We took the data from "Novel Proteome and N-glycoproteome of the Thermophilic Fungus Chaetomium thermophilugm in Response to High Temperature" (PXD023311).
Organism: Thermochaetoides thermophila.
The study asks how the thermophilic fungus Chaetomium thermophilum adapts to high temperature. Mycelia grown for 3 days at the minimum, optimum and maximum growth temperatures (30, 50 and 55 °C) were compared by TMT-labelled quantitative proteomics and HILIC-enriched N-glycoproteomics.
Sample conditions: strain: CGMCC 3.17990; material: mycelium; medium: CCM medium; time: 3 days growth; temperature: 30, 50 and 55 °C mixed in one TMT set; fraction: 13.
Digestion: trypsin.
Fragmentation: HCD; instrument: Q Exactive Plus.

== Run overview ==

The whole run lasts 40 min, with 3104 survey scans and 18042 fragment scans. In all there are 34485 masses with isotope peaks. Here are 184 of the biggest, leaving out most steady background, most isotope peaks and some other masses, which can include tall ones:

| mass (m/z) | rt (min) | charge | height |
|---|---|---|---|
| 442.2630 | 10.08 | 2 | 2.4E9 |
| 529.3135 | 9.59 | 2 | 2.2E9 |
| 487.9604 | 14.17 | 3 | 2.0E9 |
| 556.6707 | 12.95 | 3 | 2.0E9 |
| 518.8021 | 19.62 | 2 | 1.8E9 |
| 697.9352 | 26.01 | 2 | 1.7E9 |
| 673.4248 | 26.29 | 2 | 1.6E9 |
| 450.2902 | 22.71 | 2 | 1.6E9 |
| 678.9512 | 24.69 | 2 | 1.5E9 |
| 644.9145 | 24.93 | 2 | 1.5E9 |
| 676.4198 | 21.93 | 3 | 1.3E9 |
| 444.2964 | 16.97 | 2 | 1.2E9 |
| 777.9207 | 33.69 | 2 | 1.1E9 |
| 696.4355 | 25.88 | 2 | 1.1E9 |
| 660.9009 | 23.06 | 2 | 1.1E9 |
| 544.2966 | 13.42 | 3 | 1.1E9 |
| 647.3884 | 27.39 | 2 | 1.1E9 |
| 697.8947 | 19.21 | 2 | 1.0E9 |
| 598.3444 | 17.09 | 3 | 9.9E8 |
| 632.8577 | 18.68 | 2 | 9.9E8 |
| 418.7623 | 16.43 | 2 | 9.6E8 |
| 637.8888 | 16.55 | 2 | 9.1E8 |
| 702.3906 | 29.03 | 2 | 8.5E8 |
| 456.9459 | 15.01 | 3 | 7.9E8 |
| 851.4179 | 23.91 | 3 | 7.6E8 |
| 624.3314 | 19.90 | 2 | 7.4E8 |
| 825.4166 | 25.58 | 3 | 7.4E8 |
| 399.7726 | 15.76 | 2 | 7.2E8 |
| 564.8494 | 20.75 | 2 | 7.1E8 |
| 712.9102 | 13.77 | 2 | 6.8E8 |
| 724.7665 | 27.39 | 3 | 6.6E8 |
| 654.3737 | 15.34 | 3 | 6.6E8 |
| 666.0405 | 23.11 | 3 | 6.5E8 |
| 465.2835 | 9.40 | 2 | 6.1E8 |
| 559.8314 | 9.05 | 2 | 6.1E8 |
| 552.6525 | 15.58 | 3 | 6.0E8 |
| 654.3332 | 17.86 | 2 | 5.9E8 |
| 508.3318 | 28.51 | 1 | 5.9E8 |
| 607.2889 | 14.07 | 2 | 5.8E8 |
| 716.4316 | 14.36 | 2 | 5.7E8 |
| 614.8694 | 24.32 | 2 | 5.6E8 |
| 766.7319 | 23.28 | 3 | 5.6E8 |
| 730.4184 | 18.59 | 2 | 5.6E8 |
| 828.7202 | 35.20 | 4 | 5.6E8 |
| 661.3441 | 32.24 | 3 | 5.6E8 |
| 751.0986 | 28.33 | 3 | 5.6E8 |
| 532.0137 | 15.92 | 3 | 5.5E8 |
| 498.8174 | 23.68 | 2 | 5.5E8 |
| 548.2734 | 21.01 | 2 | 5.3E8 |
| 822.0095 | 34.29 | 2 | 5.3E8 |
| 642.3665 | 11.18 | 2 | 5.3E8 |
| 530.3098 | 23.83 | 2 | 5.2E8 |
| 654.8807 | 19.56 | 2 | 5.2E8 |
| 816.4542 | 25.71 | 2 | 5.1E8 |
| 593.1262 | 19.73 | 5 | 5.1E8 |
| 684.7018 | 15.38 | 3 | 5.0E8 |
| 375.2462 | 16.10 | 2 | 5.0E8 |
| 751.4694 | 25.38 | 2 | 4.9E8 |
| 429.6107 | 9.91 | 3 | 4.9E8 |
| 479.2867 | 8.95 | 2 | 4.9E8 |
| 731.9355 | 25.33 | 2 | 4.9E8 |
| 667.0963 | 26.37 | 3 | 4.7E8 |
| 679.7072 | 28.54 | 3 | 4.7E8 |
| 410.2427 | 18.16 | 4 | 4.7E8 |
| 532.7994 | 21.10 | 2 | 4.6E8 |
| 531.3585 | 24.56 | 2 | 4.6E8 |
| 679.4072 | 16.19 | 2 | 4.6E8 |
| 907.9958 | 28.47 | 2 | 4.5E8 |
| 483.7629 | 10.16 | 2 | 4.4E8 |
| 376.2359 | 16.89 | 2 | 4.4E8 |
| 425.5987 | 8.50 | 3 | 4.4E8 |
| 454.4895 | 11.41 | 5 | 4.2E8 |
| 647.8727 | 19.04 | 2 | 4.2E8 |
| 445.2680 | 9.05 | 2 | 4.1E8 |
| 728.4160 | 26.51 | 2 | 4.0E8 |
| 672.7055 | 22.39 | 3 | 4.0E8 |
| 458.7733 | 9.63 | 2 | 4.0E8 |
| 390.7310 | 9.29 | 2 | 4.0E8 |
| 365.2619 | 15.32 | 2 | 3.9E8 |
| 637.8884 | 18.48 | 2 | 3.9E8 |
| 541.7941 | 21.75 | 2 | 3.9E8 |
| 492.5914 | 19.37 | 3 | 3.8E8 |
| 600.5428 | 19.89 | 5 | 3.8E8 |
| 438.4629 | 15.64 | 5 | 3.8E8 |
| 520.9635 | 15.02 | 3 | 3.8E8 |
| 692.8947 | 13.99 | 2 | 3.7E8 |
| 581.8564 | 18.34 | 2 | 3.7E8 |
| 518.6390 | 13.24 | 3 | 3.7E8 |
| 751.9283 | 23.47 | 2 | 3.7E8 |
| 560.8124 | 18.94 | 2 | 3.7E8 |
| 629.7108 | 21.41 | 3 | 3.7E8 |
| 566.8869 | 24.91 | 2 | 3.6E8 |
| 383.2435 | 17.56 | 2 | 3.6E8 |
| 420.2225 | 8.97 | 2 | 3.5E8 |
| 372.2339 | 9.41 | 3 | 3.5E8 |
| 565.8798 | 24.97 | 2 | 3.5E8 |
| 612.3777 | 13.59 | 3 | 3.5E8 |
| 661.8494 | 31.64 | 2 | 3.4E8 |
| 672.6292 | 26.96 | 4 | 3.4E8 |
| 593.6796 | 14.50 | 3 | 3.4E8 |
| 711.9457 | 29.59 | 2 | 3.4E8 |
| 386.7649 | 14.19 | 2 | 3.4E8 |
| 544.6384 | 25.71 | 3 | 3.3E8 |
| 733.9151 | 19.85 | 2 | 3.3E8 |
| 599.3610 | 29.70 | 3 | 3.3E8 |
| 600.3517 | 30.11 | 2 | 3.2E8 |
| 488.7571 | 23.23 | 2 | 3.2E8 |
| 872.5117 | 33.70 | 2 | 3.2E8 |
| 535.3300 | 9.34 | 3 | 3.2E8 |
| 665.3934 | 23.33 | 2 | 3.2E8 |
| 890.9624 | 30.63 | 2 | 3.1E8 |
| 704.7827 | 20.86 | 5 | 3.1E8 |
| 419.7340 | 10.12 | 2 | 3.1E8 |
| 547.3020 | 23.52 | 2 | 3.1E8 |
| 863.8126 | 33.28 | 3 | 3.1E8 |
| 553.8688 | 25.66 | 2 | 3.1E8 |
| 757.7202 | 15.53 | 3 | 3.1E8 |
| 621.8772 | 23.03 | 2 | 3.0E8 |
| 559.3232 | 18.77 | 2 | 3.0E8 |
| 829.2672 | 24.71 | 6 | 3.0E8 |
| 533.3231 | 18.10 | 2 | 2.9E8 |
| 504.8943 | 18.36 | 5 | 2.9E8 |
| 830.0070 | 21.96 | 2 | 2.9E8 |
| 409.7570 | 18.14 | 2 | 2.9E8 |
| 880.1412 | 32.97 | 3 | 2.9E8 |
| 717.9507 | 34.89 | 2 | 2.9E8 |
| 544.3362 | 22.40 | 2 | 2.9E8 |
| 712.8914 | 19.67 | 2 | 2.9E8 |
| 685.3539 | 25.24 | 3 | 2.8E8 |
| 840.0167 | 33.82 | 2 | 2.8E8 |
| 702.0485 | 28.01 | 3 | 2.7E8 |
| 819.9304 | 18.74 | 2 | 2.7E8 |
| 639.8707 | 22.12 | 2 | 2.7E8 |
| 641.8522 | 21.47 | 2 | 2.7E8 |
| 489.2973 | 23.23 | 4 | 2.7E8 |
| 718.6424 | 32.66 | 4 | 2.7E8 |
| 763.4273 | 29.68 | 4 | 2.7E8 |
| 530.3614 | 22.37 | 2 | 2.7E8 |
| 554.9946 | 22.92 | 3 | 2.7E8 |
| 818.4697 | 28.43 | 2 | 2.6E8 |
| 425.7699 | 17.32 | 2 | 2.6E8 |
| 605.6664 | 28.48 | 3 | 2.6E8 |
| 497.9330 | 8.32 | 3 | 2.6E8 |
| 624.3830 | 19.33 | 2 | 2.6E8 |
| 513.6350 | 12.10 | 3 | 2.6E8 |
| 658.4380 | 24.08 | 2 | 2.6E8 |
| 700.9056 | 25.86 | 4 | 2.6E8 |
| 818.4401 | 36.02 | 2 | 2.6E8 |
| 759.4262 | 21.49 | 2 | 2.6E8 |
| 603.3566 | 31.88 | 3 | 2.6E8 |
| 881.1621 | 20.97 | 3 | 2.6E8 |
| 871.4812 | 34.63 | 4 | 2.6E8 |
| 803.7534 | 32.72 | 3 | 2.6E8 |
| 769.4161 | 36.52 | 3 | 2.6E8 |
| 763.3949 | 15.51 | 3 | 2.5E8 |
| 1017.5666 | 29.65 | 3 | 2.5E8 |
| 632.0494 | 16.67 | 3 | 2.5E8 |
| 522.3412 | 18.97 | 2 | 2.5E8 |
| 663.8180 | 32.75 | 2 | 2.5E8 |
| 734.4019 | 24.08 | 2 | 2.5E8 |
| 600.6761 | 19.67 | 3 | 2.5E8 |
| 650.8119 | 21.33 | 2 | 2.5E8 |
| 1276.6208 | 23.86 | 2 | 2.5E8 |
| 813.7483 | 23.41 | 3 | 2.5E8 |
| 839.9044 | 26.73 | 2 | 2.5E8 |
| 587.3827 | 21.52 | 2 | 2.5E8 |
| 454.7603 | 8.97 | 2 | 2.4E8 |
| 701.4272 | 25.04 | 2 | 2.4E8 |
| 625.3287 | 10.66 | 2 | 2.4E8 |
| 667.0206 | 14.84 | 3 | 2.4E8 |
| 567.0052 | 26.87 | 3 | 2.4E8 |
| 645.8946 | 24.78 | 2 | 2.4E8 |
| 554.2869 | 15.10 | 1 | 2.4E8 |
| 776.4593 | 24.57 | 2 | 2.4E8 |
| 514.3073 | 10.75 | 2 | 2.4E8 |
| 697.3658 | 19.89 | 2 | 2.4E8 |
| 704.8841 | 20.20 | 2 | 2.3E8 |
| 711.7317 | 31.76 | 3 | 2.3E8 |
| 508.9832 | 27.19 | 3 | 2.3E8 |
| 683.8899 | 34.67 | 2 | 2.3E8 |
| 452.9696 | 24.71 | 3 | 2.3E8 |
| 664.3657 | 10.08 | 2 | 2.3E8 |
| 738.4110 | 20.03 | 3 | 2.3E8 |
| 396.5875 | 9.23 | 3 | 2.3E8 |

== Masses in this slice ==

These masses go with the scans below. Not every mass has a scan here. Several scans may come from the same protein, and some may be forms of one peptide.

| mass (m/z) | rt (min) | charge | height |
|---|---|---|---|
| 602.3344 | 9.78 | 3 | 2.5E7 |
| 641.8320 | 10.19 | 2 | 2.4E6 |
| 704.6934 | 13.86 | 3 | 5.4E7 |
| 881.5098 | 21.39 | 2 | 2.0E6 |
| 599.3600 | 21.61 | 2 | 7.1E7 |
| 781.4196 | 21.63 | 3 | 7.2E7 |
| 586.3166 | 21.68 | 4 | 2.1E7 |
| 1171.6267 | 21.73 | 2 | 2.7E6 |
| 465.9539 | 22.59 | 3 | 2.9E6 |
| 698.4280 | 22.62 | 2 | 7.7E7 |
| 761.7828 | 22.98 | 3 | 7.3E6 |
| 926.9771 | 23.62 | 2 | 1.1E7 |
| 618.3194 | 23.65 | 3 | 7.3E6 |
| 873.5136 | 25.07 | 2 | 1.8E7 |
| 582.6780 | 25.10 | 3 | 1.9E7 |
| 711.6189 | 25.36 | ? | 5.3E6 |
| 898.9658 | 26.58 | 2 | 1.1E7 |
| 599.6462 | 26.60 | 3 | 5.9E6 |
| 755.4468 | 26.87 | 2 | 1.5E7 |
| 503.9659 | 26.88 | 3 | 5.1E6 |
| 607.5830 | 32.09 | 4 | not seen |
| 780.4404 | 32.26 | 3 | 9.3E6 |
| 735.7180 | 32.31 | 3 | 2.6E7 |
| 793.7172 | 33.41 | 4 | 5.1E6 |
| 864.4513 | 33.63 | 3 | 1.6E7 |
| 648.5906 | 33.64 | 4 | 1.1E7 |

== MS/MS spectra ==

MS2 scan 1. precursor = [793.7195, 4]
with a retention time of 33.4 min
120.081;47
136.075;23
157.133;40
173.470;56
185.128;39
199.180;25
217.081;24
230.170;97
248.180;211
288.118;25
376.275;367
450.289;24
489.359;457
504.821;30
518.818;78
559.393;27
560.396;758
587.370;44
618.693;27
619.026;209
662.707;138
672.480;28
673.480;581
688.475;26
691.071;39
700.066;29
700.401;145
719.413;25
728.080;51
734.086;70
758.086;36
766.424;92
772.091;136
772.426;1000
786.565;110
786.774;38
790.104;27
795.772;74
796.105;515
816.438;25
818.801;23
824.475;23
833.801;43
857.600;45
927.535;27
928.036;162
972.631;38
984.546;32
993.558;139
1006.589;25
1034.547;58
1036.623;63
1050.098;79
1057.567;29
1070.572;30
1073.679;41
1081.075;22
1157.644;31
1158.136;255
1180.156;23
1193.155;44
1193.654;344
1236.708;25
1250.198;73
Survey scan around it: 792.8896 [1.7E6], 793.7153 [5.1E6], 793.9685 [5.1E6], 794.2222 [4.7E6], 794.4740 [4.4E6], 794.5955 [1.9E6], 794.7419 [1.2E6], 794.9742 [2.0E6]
Identified fragments:
- 376.275: y1
- 489.359: y2
- 560.396: y3
- 673.480: y4
- 786.565: y5
- 857.600: y6
- 972.631: y7
- 1073.679: y8
- 928.036: b12++
- 619.026: b12+++
- 993.558: b13++
- 662.707: b13+++
- 1050.098: b14++
- 700.401: b14+++
- 734.086: b15+++
- 1158.136: b16++
- 772.426: b16+++
- 1193.654: b17++
- 796.105: b17+++
- 1250.198: b18++
- 833.801: b18+++
- 984.546: b13-H2O++
- 157.133: int(AI-CO)
- 185.128: int(AI)
- 217.081: int(TD)
- 136.075: Y immonium
- 230.170: intact tag
Top candidate: TK[TMT6plex]K[TMT6plex]TPNHPTYLDMITDAIIALK[TMT6plex], 0.90

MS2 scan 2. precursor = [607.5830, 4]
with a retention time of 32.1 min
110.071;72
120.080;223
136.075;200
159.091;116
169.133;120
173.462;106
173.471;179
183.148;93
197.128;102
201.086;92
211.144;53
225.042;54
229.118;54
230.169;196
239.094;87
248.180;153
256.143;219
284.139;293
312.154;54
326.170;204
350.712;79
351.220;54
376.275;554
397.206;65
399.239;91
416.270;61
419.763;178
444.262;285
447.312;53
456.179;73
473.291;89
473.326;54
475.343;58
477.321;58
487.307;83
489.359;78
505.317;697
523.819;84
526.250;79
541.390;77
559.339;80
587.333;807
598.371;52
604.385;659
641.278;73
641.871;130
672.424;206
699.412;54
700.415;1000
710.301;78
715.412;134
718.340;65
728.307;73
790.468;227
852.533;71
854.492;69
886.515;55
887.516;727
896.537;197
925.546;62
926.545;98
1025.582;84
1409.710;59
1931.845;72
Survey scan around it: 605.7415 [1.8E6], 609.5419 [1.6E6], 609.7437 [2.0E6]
Identified fragments:
- 376.275: y1
- 505.317: y2
- 604.385: y3
- 790.468: y4
- 887.516: y5
- 444.262: y5++
- 416.270: b2
- 473.291: b3
- 587.333: b4
- 700.415: b5
- 896.537: b7
- 1025.582: b8
- 487.307: y2-H2O
- 1409.710: b12-H2O
- 559.339: a4
- 672.424: a5
- 169.133: int(PV-CO)
- 183.148: int(LP-CO)
- 197.128: int(PV)
- 201.086: int(EA)
- 211.144: int(LP)
- 229.118: int(VE)
- 256.143: int(PW-CO)
- 284.139: int(PW)
- 326.170: int(PVE)
- 397.206: int(PVEA)
- 526.250: int(PVEAE)
- 641.278: int(PVEAED)
- 159.091: W immonium
- 230.169: intact tag
Top candidate: [TMT6plex]-SVGNLPVEAEDSLPWVEK[TMT6plex], 0.99

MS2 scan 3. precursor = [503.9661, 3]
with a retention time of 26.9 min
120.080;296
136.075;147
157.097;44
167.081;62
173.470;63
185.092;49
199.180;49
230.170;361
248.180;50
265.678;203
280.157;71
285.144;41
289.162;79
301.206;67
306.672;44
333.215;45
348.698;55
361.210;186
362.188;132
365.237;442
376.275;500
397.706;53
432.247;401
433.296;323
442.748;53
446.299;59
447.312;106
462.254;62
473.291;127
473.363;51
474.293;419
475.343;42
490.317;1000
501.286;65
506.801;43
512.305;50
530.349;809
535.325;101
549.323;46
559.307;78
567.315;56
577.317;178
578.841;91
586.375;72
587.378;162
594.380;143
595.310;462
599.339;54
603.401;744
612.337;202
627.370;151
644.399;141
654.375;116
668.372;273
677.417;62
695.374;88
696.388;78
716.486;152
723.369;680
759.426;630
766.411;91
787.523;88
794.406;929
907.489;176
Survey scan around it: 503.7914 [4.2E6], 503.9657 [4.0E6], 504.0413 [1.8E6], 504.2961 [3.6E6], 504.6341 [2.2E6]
Identified fragments:
- 376.275: y1
- 490.317: y2
- 603.401: y3
- 716.486: y4
- 787.523: y5
- 301.206: b1
- 432.247: b2
- 595.310: b3
- 723.369: b4
- 794.406: b5
- 907.489: b6
- 473.291: y2-NH3
- 586.375: y3-NH3
- 567.315: a3
- 695.374: a4
- 766.411: a5
- 136.075: Y immonium
- 230.170: intact tag
Top candidate: [TMT6plex]-AMYQALLNK[TMT6plex], 0.99

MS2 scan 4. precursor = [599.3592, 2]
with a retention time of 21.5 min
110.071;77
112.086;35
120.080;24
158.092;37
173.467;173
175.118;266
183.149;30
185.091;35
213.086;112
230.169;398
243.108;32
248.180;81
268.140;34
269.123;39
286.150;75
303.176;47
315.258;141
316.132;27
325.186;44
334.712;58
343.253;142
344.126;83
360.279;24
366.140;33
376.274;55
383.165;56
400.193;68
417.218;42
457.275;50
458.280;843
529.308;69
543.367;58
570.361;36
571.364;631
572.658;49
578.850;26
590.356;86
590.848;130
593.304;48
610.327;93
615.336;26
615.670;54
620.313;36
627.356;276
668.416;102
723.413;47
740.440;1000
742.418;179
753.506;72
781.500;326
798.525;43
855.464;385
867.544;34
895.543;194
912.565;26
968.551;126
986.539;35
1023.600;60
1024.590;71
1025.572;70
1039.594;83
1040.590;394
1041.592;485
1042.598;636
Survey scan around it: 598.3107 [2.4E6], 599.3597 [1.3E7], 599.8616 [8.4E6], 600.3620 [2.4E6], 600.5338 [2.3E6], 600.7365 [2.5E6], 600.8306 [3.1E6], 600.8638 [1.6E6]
Identified fragments:
- 175.118: y1
- 303.176: y2
- 417.218: y3
- 627.356: y5
- 740.440: y6
- 855.464: y7
- 343.253: b1
- 458.280: b2
- 571.364: b3
- 668.416: b4
- 781.500: b5
- 895.543: b6
- 1023.600: b7
- 158.092: y1-NH3
- 286.150: y2-NH3
- 400.193: y3-NH3
- 610.327: y5-NH3
- 723.413: y6-NH3
- 315.258: a1
- 543.367: a3
- 753.506: a5
- 867.544: a6
- 590.356: prec-H2O++
- 590.848: prec-NH3++
- 243.108: int(NQ)
- 325.186: int(PLN)
- 112.086: R-NH3 immonium
- 230.169: intact tag
Top candidate: [TMT6plex]-IDLPLNQR, 0.99

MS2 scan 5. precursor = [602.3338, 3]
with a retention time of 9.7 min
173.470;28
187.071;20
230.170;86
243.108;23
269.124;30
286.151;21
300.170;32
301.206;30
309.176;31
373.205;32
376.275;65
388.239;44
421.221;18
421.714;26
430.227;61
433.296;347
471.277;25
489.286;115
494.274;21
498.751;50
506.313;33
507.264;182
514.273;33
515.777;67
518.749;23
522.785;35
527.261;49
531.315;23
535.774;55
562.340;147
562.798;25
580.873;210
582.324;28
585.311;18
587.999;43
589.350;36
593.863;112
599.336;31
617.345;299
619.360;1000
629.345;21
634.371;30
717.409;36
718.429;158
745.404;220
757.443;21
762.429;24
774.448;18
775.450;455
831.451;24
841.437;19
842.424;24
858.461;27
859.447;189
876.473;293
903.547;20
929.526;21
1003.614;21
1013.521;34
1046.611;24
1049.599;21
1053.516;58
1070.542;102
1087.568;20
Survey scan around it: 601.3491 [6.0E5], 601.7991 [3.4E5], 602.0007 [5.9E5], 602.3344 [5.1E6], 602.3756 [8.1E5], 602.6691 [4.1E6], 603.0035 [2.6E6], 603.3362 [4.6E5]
Identified fragments: none
Top candidate: no peptide assigned

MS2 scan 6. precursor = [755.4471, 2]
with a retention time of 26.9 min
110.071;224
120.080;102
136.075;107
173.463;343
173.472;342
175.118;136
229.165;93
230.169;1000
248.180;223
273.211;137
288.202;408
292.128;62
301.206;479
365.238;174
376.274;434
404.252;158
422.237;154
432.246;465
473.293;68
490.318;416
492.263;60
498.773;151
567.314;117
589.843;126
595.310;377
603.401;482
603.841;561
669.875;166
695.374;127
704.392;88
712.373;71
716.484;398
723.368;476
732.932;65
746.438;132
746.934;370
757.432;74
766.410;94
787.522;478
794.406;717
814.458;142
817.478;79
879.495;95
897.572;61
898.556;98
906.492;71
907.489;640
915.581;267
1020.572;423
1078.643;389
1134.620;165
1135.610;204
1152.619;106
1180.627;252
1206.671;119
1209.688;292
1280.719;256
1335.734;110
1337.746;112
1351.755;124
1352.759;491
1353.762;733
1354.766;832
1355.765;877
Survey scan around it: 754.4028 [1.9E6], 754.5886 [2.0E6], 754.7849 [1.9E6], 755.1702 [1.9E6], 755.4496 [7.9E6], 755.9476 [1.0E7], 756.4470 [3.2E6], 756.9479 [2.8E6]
Same neutral mass as scan 3, in a different charge state and at about the same time. Recurring here: that scan's b4, b5, b6, y1, y2, y3, y4 and y5.
Identified fragments:
- 376.274: y1
- 490.318: y2
- 603.401: y3
- 716.484: y4
- 787.522: y5
- 915.581: y6
- 1078.643: y7
- 1209.688: y8
- 301.206: b1
- 432.246: b2
- 595.310: b3
- 723.368: b4
- 794.406: b5
- 907.489: b6
- 1020.572: b7
- 1134.620: b8
- 473.293: y2-NH3
- 898.556: y6-NH3
- 273.211: a1
- 404.252: a2
- 567.314: a3
- 695.374: a4
- 766.410: a5
- 879.495: a6
- 746.438: prec-H2O++
- 746.934: prec-NH3++
- 292.128: int(YQ)
- 136.075: Y immonium
- 230.169: intact tag
Top candidate: [TMT6plex]-AMYQALLNK[TMT6plex], 0.99

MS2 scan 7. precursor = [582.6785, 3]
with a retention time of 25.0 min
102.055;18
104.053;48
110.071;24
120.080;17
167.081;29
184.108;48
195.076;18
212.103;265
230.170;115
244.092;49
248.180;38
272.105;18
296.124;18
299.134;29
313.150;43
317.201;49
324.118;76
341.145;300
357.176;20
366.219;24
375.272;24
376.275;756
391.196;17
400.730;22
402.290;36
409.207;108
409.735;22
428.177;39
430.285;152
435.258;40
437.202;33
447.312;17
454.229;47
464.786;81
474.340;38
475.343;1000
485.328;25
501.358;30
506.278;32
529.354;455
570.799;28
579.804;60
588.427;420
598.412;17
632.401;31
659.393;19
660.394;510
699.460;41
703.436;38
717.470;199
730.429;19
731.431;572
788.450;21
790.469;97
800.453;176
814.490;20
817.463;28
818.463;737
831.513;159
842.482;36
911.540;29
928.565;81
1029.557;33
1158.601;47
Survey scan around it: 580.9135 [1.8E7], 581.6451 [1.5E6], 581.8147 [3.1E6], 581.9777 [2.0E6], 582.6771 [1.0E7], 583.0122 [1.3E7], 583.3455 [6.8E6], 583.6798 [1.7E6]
Identified fragments:
- 376.275: y1
- 475.343: y2
- 588.427: y3
- 717.470: y4
- 831.513: y5
- 928.565: y6
- 464.786: y6++
- 317.201: b1
- 430.285: b2
- 529.354: b3
- 660.394: b4
- 731.431: b5
- 818.463: b6
- 1029.557: b8
- 1158.601: b9
- 699.460: y4-H2O
- 814.490: y5-NH3
- 911.540: y6-NH3
- 800.453: b6-H2O
- 402.290: a2
- 501.358: a3
- 632.401: a4
- 703.436: a5
- 790.469: a6
- 184.108: int(PN-CO)
- 212.103: int(PN)
- 244.092: int(NE)
- 299.134: int(SPN)
- 341.145: int(PNE)
- 357.176: int(NEL)
- 428.177: int(SPNE)
- 454.229: int(PNEL)
- 102.055: E immonium
- 104.053: M immonium
- 230.170: intact tag
Top candidate: [TMT6plex]-SIVMASPNELVK[TMT6plex], 0.99

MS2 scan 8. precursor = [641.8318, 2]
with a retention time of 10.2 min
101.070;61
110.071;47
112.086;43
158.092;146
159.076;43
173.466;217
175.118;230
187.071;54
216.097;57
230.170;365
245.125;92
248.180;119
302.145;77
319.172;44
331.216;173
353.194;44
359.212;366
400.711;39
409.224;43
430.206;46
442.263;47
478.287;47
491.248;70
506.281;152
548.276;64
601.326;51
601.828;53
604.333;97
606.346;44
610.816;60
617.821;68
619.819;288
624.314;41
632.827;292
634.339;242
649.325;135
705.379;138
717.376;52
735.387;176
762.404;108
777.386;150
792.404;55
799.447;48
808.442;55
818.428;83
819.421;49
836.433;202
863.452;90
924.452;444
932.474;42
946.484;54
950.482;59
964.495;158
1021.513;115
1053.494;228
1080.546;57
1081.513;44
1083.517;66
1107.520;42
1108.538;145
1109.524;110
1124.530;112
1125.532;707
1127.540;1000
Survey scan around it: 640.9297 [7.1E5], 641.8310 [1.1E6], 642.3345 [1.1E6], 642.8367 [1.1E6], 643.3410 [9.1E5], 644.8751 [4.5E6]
Identified fragments:
- 175.118: y1
- 319.172: y3
- 548.276: y5
- 649.325: y6
- 777.386: y7
- 924.452: y8
- 359.212: b1
- 506.281: b2
- 634.339: b3
- 735.387: b4
- 836.433: b5
- 964.495: b6
- 1021.513: b7
- 1108.538: b8
- 158.092: y1-NH3
- 245.125: y2-NH3
- 302.145: y3-NH3
- 430.206: y4-NH3
- 717.376: b4-H2O
- 818.428: b5-H2O
- 946.484: b6-H2O
- 331.216: a1
- 478.287: a2
- 606.346: a3
- 808.442: a5
- 1080.546: a8
- 632.827: prec-H2O++
- 101.070: Q immonium
- 112.086: R-NH3 immonium
- 230.170: intact tag
Top candidate: [TMT6plex]-EFQTTQGSR, 0.99

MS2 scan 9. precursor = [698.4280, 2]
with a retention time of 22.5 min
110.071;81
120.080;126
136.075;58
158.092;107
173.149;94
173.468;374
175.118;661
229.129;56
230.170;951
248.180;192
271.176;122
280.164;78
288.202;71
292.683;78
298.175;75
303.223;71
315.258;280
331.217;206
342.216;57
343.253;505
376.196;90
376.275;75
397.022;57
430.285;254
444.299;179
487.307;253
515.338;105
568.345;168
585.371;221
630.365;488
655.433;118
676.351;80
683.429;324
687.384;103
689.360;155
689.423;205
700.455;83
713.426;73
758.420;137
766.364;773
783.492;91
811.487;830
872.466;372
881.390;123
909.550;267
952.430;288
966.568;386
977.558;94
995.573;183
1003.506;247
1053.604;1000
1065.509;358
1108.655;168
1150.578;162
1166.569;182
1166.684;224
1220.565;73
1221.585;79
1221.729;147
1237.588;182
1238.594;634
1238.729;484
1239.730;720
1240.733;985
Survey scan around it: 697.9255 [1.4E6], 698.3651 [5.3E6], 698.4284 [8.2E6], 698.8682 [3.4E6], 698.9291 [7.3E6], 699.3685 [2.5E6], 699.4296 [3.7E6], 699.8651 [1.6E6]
Identified fragments:
- 175.118: y1
- 288.202: y2
- 585.371: y5
- 713.426: y6
- 909.550: y8
- 966.568: y9
- 1053.604: y10
- 343.253: b1
- 430.285: b2
- 487.307: b3
- 683.429: b5
- 811.487: b6
- 995.573: b8
- 1108.655: b9
- 1221.729: b10
- 158.092: y1-NH3
- 271.176: y2-NH3
- 568.345: y5-NH3
- 977.558: b8-H2O
- 315.258: a1
- 655.433: a5
- 783.492: a6
- 689.423: prec-H2O++
- 280.164: int(PSL-H2O)
- 298.175: int(PSL)
- 230.170: intact tag
Top candidate: [TMT6plex]-LSGPVQPSLLR, 0.99

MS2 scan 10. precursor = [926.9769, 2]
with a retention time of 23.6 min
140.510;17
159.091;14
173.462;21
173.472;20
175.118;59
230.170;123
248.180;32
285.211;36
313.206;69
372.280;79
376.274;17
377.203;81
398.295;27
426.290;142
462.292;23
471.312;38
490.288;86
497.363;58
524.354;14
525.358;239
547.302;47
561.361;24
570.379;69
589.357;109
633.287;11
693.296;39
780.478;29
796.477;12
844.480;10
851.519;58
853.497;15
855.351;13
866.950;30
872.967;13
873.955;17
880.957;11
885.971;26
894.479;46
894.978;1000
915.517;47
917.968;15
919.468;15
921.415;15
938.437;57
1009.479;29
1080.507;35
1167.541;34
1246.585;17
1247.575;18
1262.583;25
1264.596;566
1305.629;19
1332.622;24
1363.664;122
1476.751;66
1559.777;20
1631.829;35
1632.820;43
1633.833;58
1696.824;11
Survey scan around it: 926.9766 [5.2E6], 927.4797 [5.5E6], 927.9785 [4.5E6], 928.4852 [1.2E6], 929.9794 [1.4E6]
Identified fragments:
- 175.118: y1
- 938.437: y8
- 1009.479: y9
- 1080.507: y10
- 1167.541: y11
- 1264.596: y12
- 1363.664: y13
- 377.203: b1
- 490.288: b2
- 589.357: b3
- 844.480: b6
- 915.517: b7
- 1476.751: b12
- 921.415: y8-NH3
- 1246.585: y12-H2O
- 1247.575: y12-NH3
- 426.290: b2-CH4SO
- 525.358: b3-CH4SO
- 780.478: b6-CH4SO
- 851.519: b7-CH4SO
- 462.292: a2
- 561.361: a3
- 894.978: prec-CH4SO++
- 917.968: prec-H2O++
- 633.287: int(PTFSEA)
- 230.170: intact tag
Top candidate: [TMT6plex]-M[Oxidation]IVPSAAPTFSEAMR, 0.99

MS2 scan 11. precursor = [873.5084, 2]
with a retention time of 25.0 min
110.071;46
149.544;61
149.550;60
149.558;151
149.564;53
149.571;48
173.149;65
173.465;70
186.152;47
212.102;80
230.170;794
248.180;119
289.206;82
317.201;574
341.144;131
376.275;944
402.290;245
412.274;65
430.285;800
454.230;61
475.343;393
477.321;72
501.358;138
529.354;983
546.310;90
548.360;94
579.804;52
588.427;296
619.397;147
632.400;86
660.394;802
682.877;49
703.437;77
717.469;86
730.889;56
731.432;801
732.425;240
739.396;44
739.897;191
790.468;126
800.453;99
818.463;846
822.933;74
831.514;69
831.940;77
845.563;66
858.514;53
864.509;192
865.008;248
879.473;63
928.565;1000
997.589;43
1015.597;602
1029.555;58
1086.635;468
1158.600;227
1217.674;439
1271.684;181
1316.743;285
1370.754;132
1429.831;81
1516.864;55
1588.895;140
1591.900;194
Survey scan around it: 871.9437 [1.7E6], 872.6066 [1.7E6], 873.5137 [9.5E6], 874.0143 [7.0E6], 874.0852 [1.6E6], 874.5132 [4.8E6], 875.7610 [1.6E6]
Same neutral mass as scan 7, at another charge and at about the same time. The peaks in common include that scan's b8, b9, y1, y2, y3, y4, y5 and y6.
Identified fragments:
- 376.275: y1
- 475.343: y2
- 588.427: y3
- 717.469: y4
- 831.514: y5
- 928.565: y6
- 1015.597: y7
- 1086.635: y8
- 1217.674: y9
- 1316.743: y10
- 1429.831: y11
- 317.201: b1
- 430.285: b2
- 529.354: b3
- 660.394: b4
- 731.432: b5
- 818.463: b6
- 1029.555: b8
- 1158.600: b9
- 1271.684: b10
- 1370.754: b11
- 997.589: y7-H2O
- 412.274: b2-H2O
- 800.453: b6-H2O
- 289.206: a1
- 402.290: a2
- 501.358: a3
- 632.400: a4
- 703.437: a5
- 790.468: a6
- 864.509: prec-H2O++
- 865.008: prec-NH3++
- 212.102: int(PN)
- 341.144: int(PNE)
- 454.230: int(PNEL)
- 230.170: intact tag
Top candidate: [TMT6plex]-SIVMASPNELVK[TMT6plex], 0.90

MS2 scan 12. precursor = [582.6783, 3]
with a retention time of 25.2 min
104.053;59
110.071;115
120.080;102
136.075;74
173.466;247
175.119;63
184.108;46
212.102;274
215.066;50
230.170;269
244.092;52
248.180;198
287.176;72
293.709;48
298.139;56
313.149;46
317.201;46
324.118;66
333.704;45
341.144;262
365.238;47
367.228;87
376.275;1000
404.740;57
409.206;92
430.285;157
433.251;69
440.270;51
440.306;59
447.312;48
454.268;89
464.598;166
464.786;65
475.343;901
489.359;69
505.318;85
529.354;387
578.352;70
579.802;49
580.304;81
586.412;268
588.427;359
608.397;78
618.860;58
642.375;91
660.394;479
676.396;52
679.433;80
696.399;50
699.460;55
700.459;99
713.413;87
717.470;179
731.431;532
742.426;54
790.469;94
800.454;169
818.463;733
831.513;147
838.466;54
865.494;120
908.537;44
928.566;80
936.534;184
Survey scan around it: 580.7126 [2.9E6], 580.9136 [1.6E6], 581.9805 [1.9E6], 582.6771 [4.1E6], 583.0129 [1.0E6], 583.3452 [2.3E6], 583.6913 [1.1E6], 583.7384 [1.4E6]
The same precursor as scan 7 and at about the same time. Shared peaks include that scan's b6, y1, y2, y3, y4, y5, y6 and y6++.
Identified fragments:
- 376.275: y1
- 475.343: y2
- 588.427: y3
- 717.470: y4
- 831.513: y5
- 928.566: y6
- 464.786: y6++
- 317.201: b1
- 430.285: b2
- 529.354: b3
- 660.394: b4
- 731.431: b5
- 818.463: b6
- 699.460: y4-H2O
- 800.454: b6-H2O
- 790.469: a6
- 184.108: int(PN-CO)
- 212.102: int(PN)
- 244.092: int(NE)
- 341.144: int(PNE)
- 104.053: M immonium
- 230.170: intact tag
Top candidate: [TMT6plex]-SIVMASPNELVK[TMT6plex], 0.99

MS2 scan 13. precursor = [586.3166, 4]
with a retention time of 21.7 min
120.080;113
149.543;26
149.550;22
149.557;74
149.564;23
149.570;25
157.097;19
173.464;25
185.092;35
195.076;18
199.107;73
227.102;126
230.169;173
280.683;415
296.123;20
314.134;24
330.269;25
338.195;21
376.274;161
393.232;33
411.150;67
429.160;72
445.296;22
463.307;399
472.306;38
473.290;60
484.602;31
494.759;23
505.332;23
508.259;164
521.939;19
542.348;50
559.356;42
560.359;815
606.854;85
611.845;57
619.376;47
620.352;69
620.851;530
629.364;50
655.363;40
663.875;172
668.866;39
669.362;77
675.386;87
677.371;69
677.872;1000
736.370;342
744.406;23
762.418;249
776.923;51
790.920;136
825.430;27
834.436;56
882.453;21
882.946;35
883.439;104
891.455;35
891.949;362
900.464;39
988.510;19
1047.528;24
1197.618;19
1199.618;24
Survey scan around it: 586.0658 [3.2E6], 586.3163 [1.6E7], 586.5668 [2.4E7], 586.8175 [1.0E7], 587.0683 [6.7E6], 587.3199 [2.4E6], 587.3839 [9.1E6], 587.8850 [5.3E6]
Identified fragments:
- 376.274: y1
- 463.307: y2
- 560.359: y3
- 280.683: y3++
- 675.386: y4
- 338.195: y4++
- 762.418: y5
- 891.455: y6
- 988.510: y7
- 494.759: y7++
- 393.232: b1
- 508.259: b2
- 736.370: b4
- 883.439: b5
- 620.851: b6++
- 677.872: b7++
- 790.920: b9++
- 834.436: b10++
- 891.949: b11++
- 445.296: y2-H2O
- 542.348: y3-H2O
- 744.406: y5-H2O
- 611.845: b6-H2O++
- 668.866: b7-H2O++
- 669.362: b7-NH3++
- 825.430: b10-H2O++
- 882.946: b11-H2O++
- 157.097: int(PS-CO)
- 185.092: int(PS)
- 199.107: int(PE-CO)
- 227.102: int(PE)
- 296.123: int(PES-H2O)
- 314.134: int(PES)
- 429.160: int(PESD)
- 472.306: int(K[TMT6plex]N)
- 505.332: int(FK[TMT6plex])
- 619.376: int(FK[TMT6plex]N)
- 120.080: F immonium
- 230.169: intact tag
Top candidate: [TMT6plex]-YDLDFK[TMT6plex]NPESDPSK[TMT6plex], 0.99

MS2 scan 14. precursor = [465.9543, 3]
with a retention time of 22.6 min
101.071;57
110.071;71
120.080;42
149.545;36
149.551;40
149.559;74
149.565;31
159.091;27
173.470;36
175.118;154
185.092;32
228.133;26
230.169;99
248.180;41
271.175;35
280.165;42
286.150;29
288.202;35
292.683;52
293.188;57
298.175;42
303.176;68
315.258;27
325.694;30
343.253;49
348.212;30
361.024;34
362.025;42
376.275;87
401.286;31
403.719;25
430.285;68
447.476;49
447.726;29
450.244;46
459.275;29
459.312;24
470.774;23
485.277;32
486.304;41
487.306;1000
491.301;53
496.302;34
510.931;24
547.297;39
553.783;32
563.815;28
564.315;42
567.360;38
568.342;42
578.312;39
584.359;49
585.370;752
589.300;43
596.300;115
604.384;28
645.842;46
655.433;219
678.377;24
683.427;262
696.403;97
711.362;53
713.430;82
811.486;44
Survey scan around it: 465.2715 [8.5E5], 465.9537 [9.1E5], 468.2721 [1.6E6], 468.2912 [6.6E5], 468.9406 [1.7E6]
Same neutral mass as scan 9, at another charge and at about the same time. The peaks in common include scan 9's b2, b3, b5, b6, y1, y2, y5 and y6.
Identified fragments:
- 175.118: y1
- 288.202: y2
- 401.286: y3
- 585.370: y5
- 293.188: y5++
- 713.430: y6
- 343.253: b1
- 430.285: b2
- 487.306: b3
- 584.359: b4
- 683.427: b5
- 811.486: b6
- 271.175: y2-NH3
- 567.360: y5-H2O
- 568.342: y5-NH3
- 696.403: y6-NH3
- 348.212: y6-H2O++
- 315.258: a1
- 459.312: a3
- 655.433: a5
- 185.092: int(PS)
- 228.133: int(VQ)
- 280.165: int(PSL-H2O)
- 298.175: int(PSL)
- 101.071: Q immonium
- 230.169: intact tag
Top candidate: [TMT6plex]-LSGPVQPSLLR, 0.99

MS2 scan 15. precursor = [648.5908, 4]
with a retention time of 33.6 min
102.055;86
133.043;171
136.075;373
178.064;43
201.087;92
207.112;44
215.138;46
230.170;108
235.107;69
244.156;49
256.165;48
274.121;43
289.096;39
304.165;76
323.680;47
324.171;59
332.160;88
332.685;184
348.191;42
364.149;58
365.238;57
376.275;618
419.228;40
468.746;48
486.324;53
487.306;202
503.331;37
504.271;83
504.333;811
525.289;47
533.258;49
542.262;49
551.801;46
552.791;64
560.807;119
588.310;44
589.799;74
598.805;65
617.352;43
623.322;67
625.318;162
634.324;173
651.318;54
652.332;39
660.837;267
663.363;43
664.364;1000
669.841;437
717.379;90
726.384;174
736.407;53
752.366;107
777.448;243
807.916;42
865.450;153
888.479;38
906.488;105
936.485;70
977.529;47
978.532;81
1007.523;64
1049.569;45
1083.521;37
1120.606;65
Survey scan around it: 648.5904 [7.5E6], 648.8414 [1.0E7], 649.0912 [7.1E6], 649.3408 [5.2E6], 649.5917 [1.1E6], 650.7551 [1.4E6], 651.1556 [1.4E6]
Identified fragments:
- 376.275: y1
- 504.333: y2
- 664.364: y3
- 332.685: y3++
- 777.448: y4
- 906.488: y5
- 977.529: y6
- 1083.521: b6
- 486.324: y2-H2O
- 487.306: y2-NH3
- 244.156: y2-NH3++
- 324.171: y3-NH3++
- 888.479: y5-H2O
- 201.087: int(AE)
- 207.112: int(YA-CO)
- 215.138: int(LT)
- 235.107: int(YA)
- 256.165: int(LAA)
- 274.121: int(LC[Carbamidomethyl])
- 289.096: int(C[Carbamidomethyl]Q)
- 348.191: int(ALY)
- 364.149: int(YAE)
- 419.228: int(AALY)
- 102.055: E immonium
- 133.043: C(cam) immonium
- 136.075: Y immonium
- 230.170: intact tag
Top candidate: [TMT6plex]-W[Dioxidation]LTYEELAALYAELC[Carbamidomethyl]QK[TMT6plex], 0.35 or other, 0.65

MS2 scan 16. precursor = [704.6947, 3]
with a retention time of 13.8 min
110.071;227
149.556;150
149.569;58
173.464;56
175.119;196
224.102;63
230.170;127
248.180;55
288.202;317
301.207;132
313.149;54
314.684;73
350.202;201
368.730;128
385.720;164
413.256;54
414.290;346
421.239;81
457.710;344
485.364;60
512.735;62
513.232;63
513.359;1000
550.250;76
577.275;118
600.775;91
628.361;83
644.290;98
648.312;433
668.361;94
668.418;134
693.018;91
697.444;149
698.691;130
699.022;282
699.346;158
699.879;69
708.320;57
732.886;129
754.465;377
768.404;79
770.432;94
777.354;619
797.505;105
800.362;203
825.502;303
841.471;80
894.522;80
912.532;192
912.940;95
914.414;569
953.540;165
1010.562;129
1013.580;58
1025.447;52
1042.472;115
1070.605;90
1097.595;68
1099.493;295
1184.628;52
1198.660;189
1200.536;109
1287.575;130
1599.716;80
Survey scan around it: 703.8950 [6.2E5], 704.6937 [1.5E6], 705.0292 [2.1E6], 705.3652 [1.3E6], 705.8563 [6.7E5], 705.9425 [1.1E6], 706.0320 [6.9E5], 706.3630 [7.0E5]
Identified fragments:
- 175.119: y1
- 288.202: y2
- 577.275: y4
- 648.312: y5
- 777.354: y6
- 914.414: y7
- 457.710: y7++
- 1042.472: y8
- 1099.493: y9
- 550.250: y9++
- 1200.536: y10
- 600.775: y10++
- 1287.575: y11
- 644.290: y11++
- 708.320: y13++
- 1599.716: y15
- 800.362: y15++
- 301.207: b1
- 414.290: b2
- 513.359: b3
- 697.444: b5
- 754.465: b6
- 825.502: b7
- 912.532: b8
- 1013.580: b9
- 1070.605: b10
- 1198.660: b11
- 668.361: b12++
- 732.886: b13++
- 768.404: b14++
- 912.940: b16++
- 1025.447: y8-NH3
- 512.735: y8-H2O++
- 894.522: b8-H2O
- 485.364: a3
- 797.505: a7
- 698.691: prec-H2O+++
- 699.022: prec-NH3+++
- 313.149: int(PSGA)
- 110.071: H immonium
- 230.170: intact tag
- 513.232: y8-H2O++ 13C
Top candidate: [TMT6plex]-AIVPSGASTGQHEAC[Carbamidomethyl]ELR, 0.99

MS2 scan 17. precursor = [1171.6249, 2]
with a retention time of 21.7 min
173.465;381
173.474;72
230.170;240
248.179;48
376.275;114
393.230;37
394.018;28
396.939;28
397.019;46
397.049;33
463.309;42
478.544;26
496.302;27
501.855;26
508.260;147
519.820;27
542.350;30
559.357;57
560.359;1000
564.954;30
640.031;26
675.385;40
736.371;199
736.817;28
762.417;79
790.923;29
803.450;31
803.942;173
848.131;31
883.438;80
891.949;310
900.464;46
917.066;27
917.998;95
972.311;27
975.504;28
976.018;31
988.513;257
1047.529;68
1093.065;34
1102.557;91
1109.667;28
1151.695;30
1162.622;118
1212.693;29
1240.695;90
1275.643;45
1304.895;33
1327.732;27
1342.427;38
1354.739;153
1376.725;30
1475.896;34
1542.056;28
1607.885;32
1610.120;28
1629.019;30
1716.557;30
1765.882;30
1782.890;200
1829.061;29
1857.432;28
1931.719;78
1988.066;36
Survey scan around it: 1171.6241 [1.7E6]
The same neutral mass as scan 13, in a different charge state and at about the same time. Shared peaks include that scan's b9++, b11++, y1, y2, y3, y4, y5 and y7.
Identified fragments:
- 376.275: y1
- 463.309: y2
- 560.359: y3
- 675.385: y4
- 762.417: y5
- 988.513: y7
- 1102.557: y8
- 803.942: y10++
- 917.998: y12++
- 975.504: y13++
- 393.230: b1
- 508.260: b2
- 736.371: b4
- 883.438: b5
- 1240.695: b6
- 1354.739: b7
- 790.923: b9++
- 1782.890: b11
- 891.949: b11++
- 542.350: y3-H2O
- 1212.693: a6
- 1162.622: prec-H2O++
- 230.170: intact tag
Top candidate: [TMT6plex]-YDLDFK[TMT6plex]NPESDPSK[TMT6plex], 0.99

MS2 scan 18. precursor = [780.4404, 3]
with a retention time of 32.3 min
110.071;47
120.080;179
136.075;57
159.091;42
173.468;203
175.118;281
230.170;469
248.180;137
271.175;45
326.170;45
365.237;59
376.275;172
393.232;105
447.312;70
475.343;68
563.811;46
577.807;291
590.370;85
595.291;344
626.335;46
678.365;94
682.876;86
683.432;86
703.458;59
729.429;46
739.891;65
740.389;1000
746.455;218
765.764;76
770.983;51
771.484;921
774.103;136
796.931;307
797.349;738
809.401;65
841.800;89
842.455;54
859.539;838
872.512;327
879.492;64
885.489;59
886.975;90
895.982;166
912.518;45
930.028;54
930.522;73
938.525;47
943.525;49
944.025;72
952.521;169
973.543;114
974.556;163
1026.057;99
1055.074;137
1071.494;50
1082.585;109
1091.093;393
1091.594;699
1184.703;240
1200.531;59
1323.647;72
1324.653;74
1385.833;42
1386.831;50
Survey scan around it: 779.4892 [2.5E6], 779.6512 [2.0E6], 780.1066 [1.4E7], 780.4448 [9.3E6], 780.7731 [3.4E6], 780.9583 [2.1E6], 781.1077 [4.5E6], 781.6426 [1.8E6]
Identified fragments:
- 175.118: y1
- 746.455: y6
- 859.539: y7
- 974.556: y8
- 1184.703: y10
- 771.484: y11++
- 872.512: y13++
- 930.028: y14++
- 973.543: y15++
- 393.232: b1
- 595.291: b3
- 797.349: b5
- 577.807: b6++
- 626.335: b7++
- 682.876: b8++
- 740.389: b9++
- 796.931: b10++
- 895.982: b12++
- 952.521: b13++
- 1026.057: b14++
- 271.175: y2-NH3
- 729.429: y6-NH3
- 886.975: b12-H2O++
- 943.525: b13-H2O++
- 365.237: a1
- 774.103: prec-H2O+++
- 326.170: int(PLD)
- 683.432: int(DK[TMT6plex]PL)
- 120.080: F immonium
- 136.075: Y immonium
- 230.170: intact tag
- 930.522: y14++ 13C
- 944.025: b13-H2O++ 13C
Top candidate: [TMT6plex]-YSDSDK[TMT6plex]PLDLPTLFLR with an M+1 precursor, 0.99

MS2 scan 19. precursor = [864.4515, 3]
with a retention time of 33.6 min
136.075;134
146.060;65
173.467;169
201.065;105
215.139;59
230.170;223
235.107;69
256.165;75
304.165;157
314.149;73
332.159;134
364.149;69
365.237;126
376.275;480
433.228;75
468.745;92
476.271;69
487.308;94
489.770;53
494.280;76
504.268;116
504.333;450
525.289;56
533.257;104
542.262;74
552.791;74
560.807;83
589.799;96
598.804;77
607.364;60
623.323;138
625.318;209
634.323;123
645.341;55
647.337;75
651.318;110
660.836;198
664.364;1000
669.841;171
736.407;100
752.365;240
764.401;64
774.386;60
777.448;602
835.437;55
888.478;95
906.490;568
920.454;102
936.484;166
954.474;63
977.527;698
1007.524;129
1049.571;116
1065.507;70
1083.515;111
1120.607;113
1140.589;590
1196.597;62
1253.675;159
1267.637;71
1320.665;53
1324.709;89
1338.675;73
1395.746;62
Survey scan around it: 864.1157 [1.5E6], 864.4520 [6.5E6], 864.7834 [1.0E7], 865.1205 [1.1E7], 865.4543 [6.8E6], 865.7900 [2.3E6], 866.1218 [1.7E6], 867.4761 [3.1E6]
Identified fragments:
- 376.275: y1
- 504.333: y2
- 664.364: y3
- 777.448: y4
- 906.490: y5
- 977.527: y6
- 1140.589: y7
- 1253.675: y8
- 1324.709: y9
- 1395.746: y10
- 954.474: b5
- 1083.515: b6
- 1196.597: b7
- 1267.637: b8
- 1338.675: b9
- 487.308: y2-NH3
- 647.337: y3-NH3
- 888.478: y5-H2O
- 1065.507: b6-H2O
- 1320.665: b9-H2O
- 215.139: int(LT)
- 235.107: int(YA)
- 256.165: int(LAA)
- 364.149: int(YAE)
- 136.075: Y immonium
- 230.170: intact tag
Top candidate: [TMT6plex]-W[Dioxidation]LTYEELAALYAELC[Carbamidomethyl]QK[TMT6plex], 0.85 or other, 0.15

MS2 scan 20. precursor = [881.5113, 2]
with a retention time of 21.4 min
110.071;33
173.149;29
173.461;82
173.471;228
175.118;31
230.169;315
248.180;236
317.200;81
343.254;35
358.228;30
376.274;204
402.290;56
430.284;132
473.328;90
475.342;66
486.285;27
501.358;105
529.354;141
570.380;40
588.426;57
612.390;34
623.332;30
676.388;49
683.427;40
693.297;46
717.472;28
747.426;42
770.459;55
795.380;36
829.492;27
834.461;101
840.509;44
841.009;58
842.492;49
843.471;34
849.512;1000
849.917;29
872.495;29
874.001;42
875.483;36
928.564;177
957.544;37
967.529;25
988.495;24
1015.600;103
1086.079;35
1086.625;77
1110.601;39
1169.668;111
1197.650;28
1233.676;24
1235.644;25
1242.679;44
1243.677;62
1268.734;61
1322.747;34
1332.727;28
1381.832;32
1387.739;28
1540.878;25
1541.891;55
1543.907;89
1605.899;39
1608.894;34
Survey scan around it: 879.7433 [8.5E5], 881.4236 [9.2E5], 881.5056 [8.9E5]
Compared with scan 7, this peptide measures about 15.99 Da heavier. The peaks in common include scan 7's b1, b2, b3, y1, y2, y3, y4 and y6. Moved by the same mass: that scan's b4 to 676.388, b5 to 747.426, b6 to 834.461.
Identified fragments:
- 376.274: y1
- 475.342: y2
- 588.426: y3
- 717.472: y4
- 928.564: y6
- 1015.600: y7
- 1086.625: y8
- 1233.676: y9
- 1332.727: y10
- 317.200: b1
- 430.284: b2
- 529.354: b3
- 676.388: b4
- 747.426: b5
- 834.461: b6
- 1169.668: y9-CH4SO
- 1268.734: y10-CH4SO
- 612.390: b4-CH4SO
- 683.427: b5-CH4SO
- 770.459: b6-CH4SO
- 1110.601: b9-CH4SO
- 1322.747: b11-CH4SO
- 402.290: a2
- 501.358: a3
- 849.512: prec-CH4SO++
- 872.495: prec-H2O++
- 230.169: intact tag
Top candidate: [TMT6plex]-SIVM[Oxidation]ASPNELVK[TMT6plex], 0.99

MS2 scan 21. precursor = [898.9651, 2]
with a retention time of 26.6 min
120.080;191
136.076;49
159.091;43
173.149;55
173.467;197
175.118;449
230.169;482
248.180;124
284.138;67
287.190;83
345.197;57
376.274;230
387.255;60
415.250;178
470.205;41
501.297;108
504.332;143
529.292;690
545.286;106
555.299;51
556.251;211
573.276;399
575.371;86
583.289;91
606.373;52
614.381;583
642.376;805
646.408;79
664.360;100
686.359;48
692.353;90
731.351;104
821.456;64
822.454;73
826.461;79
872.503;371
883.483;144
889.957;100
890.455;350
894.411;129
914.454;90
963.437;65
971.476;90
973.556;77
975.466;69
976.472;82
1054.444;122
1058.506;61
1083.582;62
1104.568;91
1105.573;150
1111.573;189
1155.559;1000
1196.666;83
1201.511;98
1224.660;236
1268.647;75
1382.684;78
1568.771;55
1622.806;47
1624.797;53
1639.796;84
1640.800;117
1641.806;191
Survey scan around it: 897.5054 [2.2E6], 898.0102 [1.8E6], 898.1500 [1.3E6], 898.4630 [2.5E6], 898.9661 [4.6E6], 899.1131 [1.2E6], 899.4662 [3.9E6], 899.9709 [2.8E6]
Identified fragments:
- 175.118: y1
- 573.276: y4
- 686.359: y5
- 914.454: y7
- 971.476: y8
- 1058.506: y9
- 1155.559: y10
- 1268.647: y11
- 1382.684: y12
- 287.190: b1
- 415.250: b2
- 529.292: b3
- 642.376: b4
- 826.461: b6
- 883.483: b7
- 1111.573: b9
- 1224.660: b10
- 1622.806: b13
- 556.251: y4-NH3
- 387.255: a2
- 501.297: a3
- 614.381: a4
- 1083.582: a9
- 1196.666: a10
- 889.957: prec-H2O++
- 890.455: prec-NH3++
- 284.138: int(PW)
- 470.205: int(PSGPM)
- 583.289: int(PSGPMI)
- 159.091: W immonium
- 230.169: intact tag
Top candidate: [TMT6plex]-GQNIPSGPMIPWDR, 0.99
Apparently also in the isolation window: [TMT6plex]-SNNFPADMWQK[TMT6plex] (2+, m/z 898.46): y1 376.274, y2 504.332, b3 545.286, b4 692.353, y4 821.456, b7 975.466, y7 1104.568

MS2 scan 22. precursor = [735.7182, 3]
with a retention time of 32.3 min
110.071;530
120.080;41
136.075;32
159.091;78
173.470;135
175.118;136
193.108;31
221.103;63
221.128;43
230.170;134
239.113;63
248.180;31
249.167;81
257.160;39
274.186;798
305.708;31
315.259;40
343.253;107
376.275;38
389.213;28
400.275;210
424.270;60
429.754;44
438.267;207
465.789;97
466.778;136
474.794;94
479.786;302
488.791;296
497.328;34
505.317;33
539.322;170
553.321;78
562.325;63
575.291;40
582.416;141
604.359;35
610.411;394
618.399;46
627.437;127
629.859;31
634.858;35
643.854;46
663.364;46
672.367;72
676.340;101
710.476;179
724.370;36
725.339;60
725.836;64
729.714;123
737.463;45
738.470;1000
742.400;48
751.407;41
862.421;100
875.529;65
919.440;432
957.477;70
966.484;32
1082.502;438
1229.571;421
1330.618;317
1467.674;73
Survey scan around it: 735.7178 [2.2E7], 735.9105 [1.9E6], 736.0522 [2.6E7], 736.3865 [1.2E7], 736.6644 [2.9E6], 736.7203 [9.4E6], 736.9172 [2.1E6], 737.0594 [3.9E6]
Identified fragments:
- 175.118: y1
- 274.186: y2
- 389.213: y3
- 575.291: y4
- 676.340: y5
- 862.421: y6
- 919.440: y7
- 1082.502: y8
- 1229.571: y9
- 1330.618: y10
- 1467.674: y11
- 343.253: b1
- 400.275: b2
- 497.328: b3
- 610.411: b4
- 738.470: b5
- 875.529: b6
- 438.267: b6++
- 488.791: b7++
- 562.325: b8++
- 643.854: b9++
- 672.367: b10++
- 966.484: b14++
- 257.160: y2-NH3
- 725.339: y11-H2O++
- 429.754: b6-NH3++
- 479.786: b7-H2O++
- 553.321: b8-H2O++
- 663.364: b10-H2O++
- 957.477: b14-H2O++
- 315.259: a1
- 582.416: a4
- 710.476: a5
- 729.714: prec-H2O+++
- 221.103: int(HT-H2O)
- 239.113: int(HT)
- 110.071: H immonium
- 120.080: F immonium
- 136.075: Y immonium
- 159.091: W immonium
- 230.170: intact tag
- 725.836: y11-H2O++ 13C
Top candidate: [TMT6plex]-IGPLQHTFYGWTWDVR, 0.99

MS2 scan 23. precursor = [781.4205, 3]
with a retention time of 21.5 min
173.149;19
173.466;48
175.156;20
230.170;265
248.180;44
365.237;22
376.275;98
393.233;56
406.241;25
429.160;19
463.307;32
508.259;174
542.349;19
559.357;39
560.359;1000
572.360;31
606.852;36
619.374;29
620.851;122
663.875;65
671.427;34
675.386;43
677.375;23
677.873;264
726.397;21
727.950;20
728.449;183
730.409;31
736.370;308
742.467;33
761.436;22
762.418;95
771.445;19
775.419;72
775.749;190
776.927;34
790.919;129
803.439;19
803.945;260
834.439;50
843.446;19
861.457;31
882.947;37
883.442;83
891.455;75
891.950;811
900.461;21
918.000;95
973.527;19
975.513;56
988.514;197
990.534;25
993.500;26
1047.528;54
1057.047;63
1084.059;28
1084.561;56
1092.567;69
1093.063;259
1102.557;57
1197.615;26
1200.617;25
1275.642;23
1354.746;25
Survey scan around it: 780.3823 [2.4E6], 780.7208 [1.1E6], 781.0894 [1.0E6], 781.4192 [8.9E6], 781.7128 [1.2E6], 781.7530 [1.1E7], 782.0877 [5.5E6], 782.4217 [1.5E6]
The same neutral mass as scan 13, at another charge and at about the same time. Shared peaks include scan 13's b11++, y1, y2, y3, y4, y5, y6 and y7.
Identified fragments:
- 376.275: y1
- 463.307: y2
- 560.359: y3
- 675.386: y4
- 762.418: y5
- 891.455: y6
- 988.514: y7
- 1102.557: y8
- 730.409: y9++
- 803.945: y10++
- 861.457: y11++
- 918.000: y12++
- 975.513: y13++
- 393.233: b1
- 508.259: b2
- 736.370: b4
- 883.442: b5
- 620.851: b6++
- 1354.746: b7
- 677.873: b7++
- 726.397: b8++
- 790.919: b9++
- 834.439: b10++
- 891.950: b11++
- 542.349: y3-H2O
- 882.947: b11-H2O++
- 365.237: a1
- 775.419: prec-H2O+++
- 775.749: prec-NH3+++
- 429.160: int(PESD)
- 619.374: int(FK[TMT6plex]N)
- 230.170: intact tag
Top candidate: [TMT6plex]-YDLDFK[TMT6plex]NPESDPSK[TMT6plex], 0.99

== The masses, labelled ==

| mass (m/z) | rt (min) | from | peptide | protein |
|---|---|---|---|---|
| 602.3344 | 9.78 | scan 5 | unassigned | - |
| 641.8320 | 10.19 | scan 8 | [TMT6plex]-EFQTTQGSR | Gamma-butyrobetaine hydroxylase-like protein (G0S378) |
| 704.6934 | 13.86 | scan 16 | [TMT6plex]-AIVPSGASTGQHEAC[Carbamidomethyl]ELR | Enolase (G0SGR6) |
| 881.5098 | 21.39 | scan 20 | [TMT6plex]-SIVM[Oxidation]ASPNELVK[TMT6plex] | 4-hydroxyphenylpyruvate dioxygenase (G0RZE7) |
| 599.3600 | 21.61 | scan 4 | [TMT6plex]-IDLPLNQR | Gamma-butyrobetaine hydroxylase-like protein (G0S378) |
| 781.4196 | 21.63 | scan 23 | [TMT6plex]-YDLDFK[TMT6plex]NPESDPSK[TMT6plex] | Enolase (G0SGR6) |
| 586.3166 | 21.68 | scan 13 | [TMT6plex]-YDLDFK[TMT6plex]NPESDPSK[TMT6plex] | Enolase (G0SGR6) |
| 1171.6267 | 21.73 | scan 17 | [TMT6plex]-YDLDFK[TMT6plex]NPESDPSK[TMT6plex] | Enolase (G0SGR6) |
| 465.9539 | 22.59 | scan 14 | [TMT6plex]-LSGPVQPSLLR | Gamma-butyrobetaine hydroxylase-like protein (G0S378) |
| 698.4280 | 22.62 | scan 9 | [TMT6plex]-LSGPVQPSLLR | Gamma-butyrobetaine hydroxylase-like protein (G0S378) |
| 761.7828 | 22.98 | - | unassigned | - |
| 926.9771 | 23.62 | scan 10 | [TMT6plex]-M[Oxidation]IVPSAAPTFSEAMR | Enolase (G0SGR6) |
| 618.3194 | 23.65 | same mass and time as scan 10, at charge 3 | [TMT6plex]-M[Oxidation]IVPSAAPTFSEAMR | Enolase (G0SGR6) |
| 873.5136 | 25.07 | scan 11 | [TMT6plex]-SIVMASPNELVK[TMT6plex] | 4-hydroxyphenylpyruvate dioxygenase (G0RZE7) |
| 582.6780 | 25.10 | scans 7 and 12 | [TMT6plex]-SIVMASPNELVK[TMT6plex] | 4-hydroxyphenylpyruvate dioxygenase (G0RZE7) |
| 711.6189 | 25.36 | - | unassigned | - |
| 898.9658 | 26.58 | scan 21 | [TMT6plex]-GQNIPSGPMIPWDR | Gamma-butyrobetaine hydroxylase-like protein (G0S378) |
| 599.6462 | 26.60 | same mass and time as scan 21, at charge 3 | [TMT6plex]-GQNIPSGPMIPWDR | Gamma-butyrobetaine hydroxylase-like protein (G0S378) |
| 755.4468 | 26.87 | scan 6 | [TMT6plex]-AMYQALLNK[TMT6plex] | Gamma-butyrobetaine hydroxylase-like protein (G0S378) |
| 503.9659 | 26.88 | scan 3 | [TMT6plex]-AMYQALLNK[TMT6plex] | Gamma-butyrobetaine hydroxylase-like protein (G0S378) |
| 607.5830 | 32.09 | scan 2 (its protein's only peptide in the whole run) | [TMT6plex]-SVGNLPVEAEDSLPWVEK[TMT6plex] | Replication factor C subunit 3 (G0RYV6) (rests on one peptide) |
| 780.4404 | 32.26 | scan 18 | [TMT6plex]-YSDSDK[TMT6plex]PLDLPTLFLR with an M+1 precursor | Gamma-butyrobetaine hydroxylase-like protein (G0S378) |
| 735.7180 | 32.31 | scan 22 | [TMT6plex]-IGPLQHTFYGWTWDVR | Gamma-butyrobetaine hydroxylase-like protein (G0S378) |
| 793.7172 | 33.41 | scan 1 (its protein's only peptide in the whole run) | TK[TMT6plex]K[TMT6plex]TPNHPTYLDMITDAIIALK[TMT6plex] | Histone H1 (G0S2F9) (rests on one peptide) |
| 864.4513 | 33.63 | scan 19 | [TMT6plex]-W[Dioxidation]LTYEELAALYAELC[Carbamidomethyl]QK[TMT6plex] | Enolase (G0SGR6) |
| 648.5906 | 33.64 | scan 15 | [TMT6plex]-W[Dioxidation]LTYEELAALYAELC[Carbamidomethyl]QK[TMT6plex] (only a guess) | Enolase (G0SGR6), if the peptide is right |

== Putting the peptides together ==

- Scans 3, 4, 6, 8, 9, 14, 18, 21 and 22: 7 peptides of Gamma-butyrobetaine hydroxylase-like protein (CTHT_0019990, G0S378, Chaetomium thermophilum). These scans cover residues 124-131, 162-177, 253-275, 324-339, 454-464 and 506-514 of its 617 residues.
- Scans 10, 13, 16, 17, 19 and 23: 4 peptides of Enolase (CTHT_0067300, G0SGR6, Chaetomium thermophilum). These scans cover residues 33-50, 170-184 and 260-290 of its 438 residues. Scan 15 may belong here too.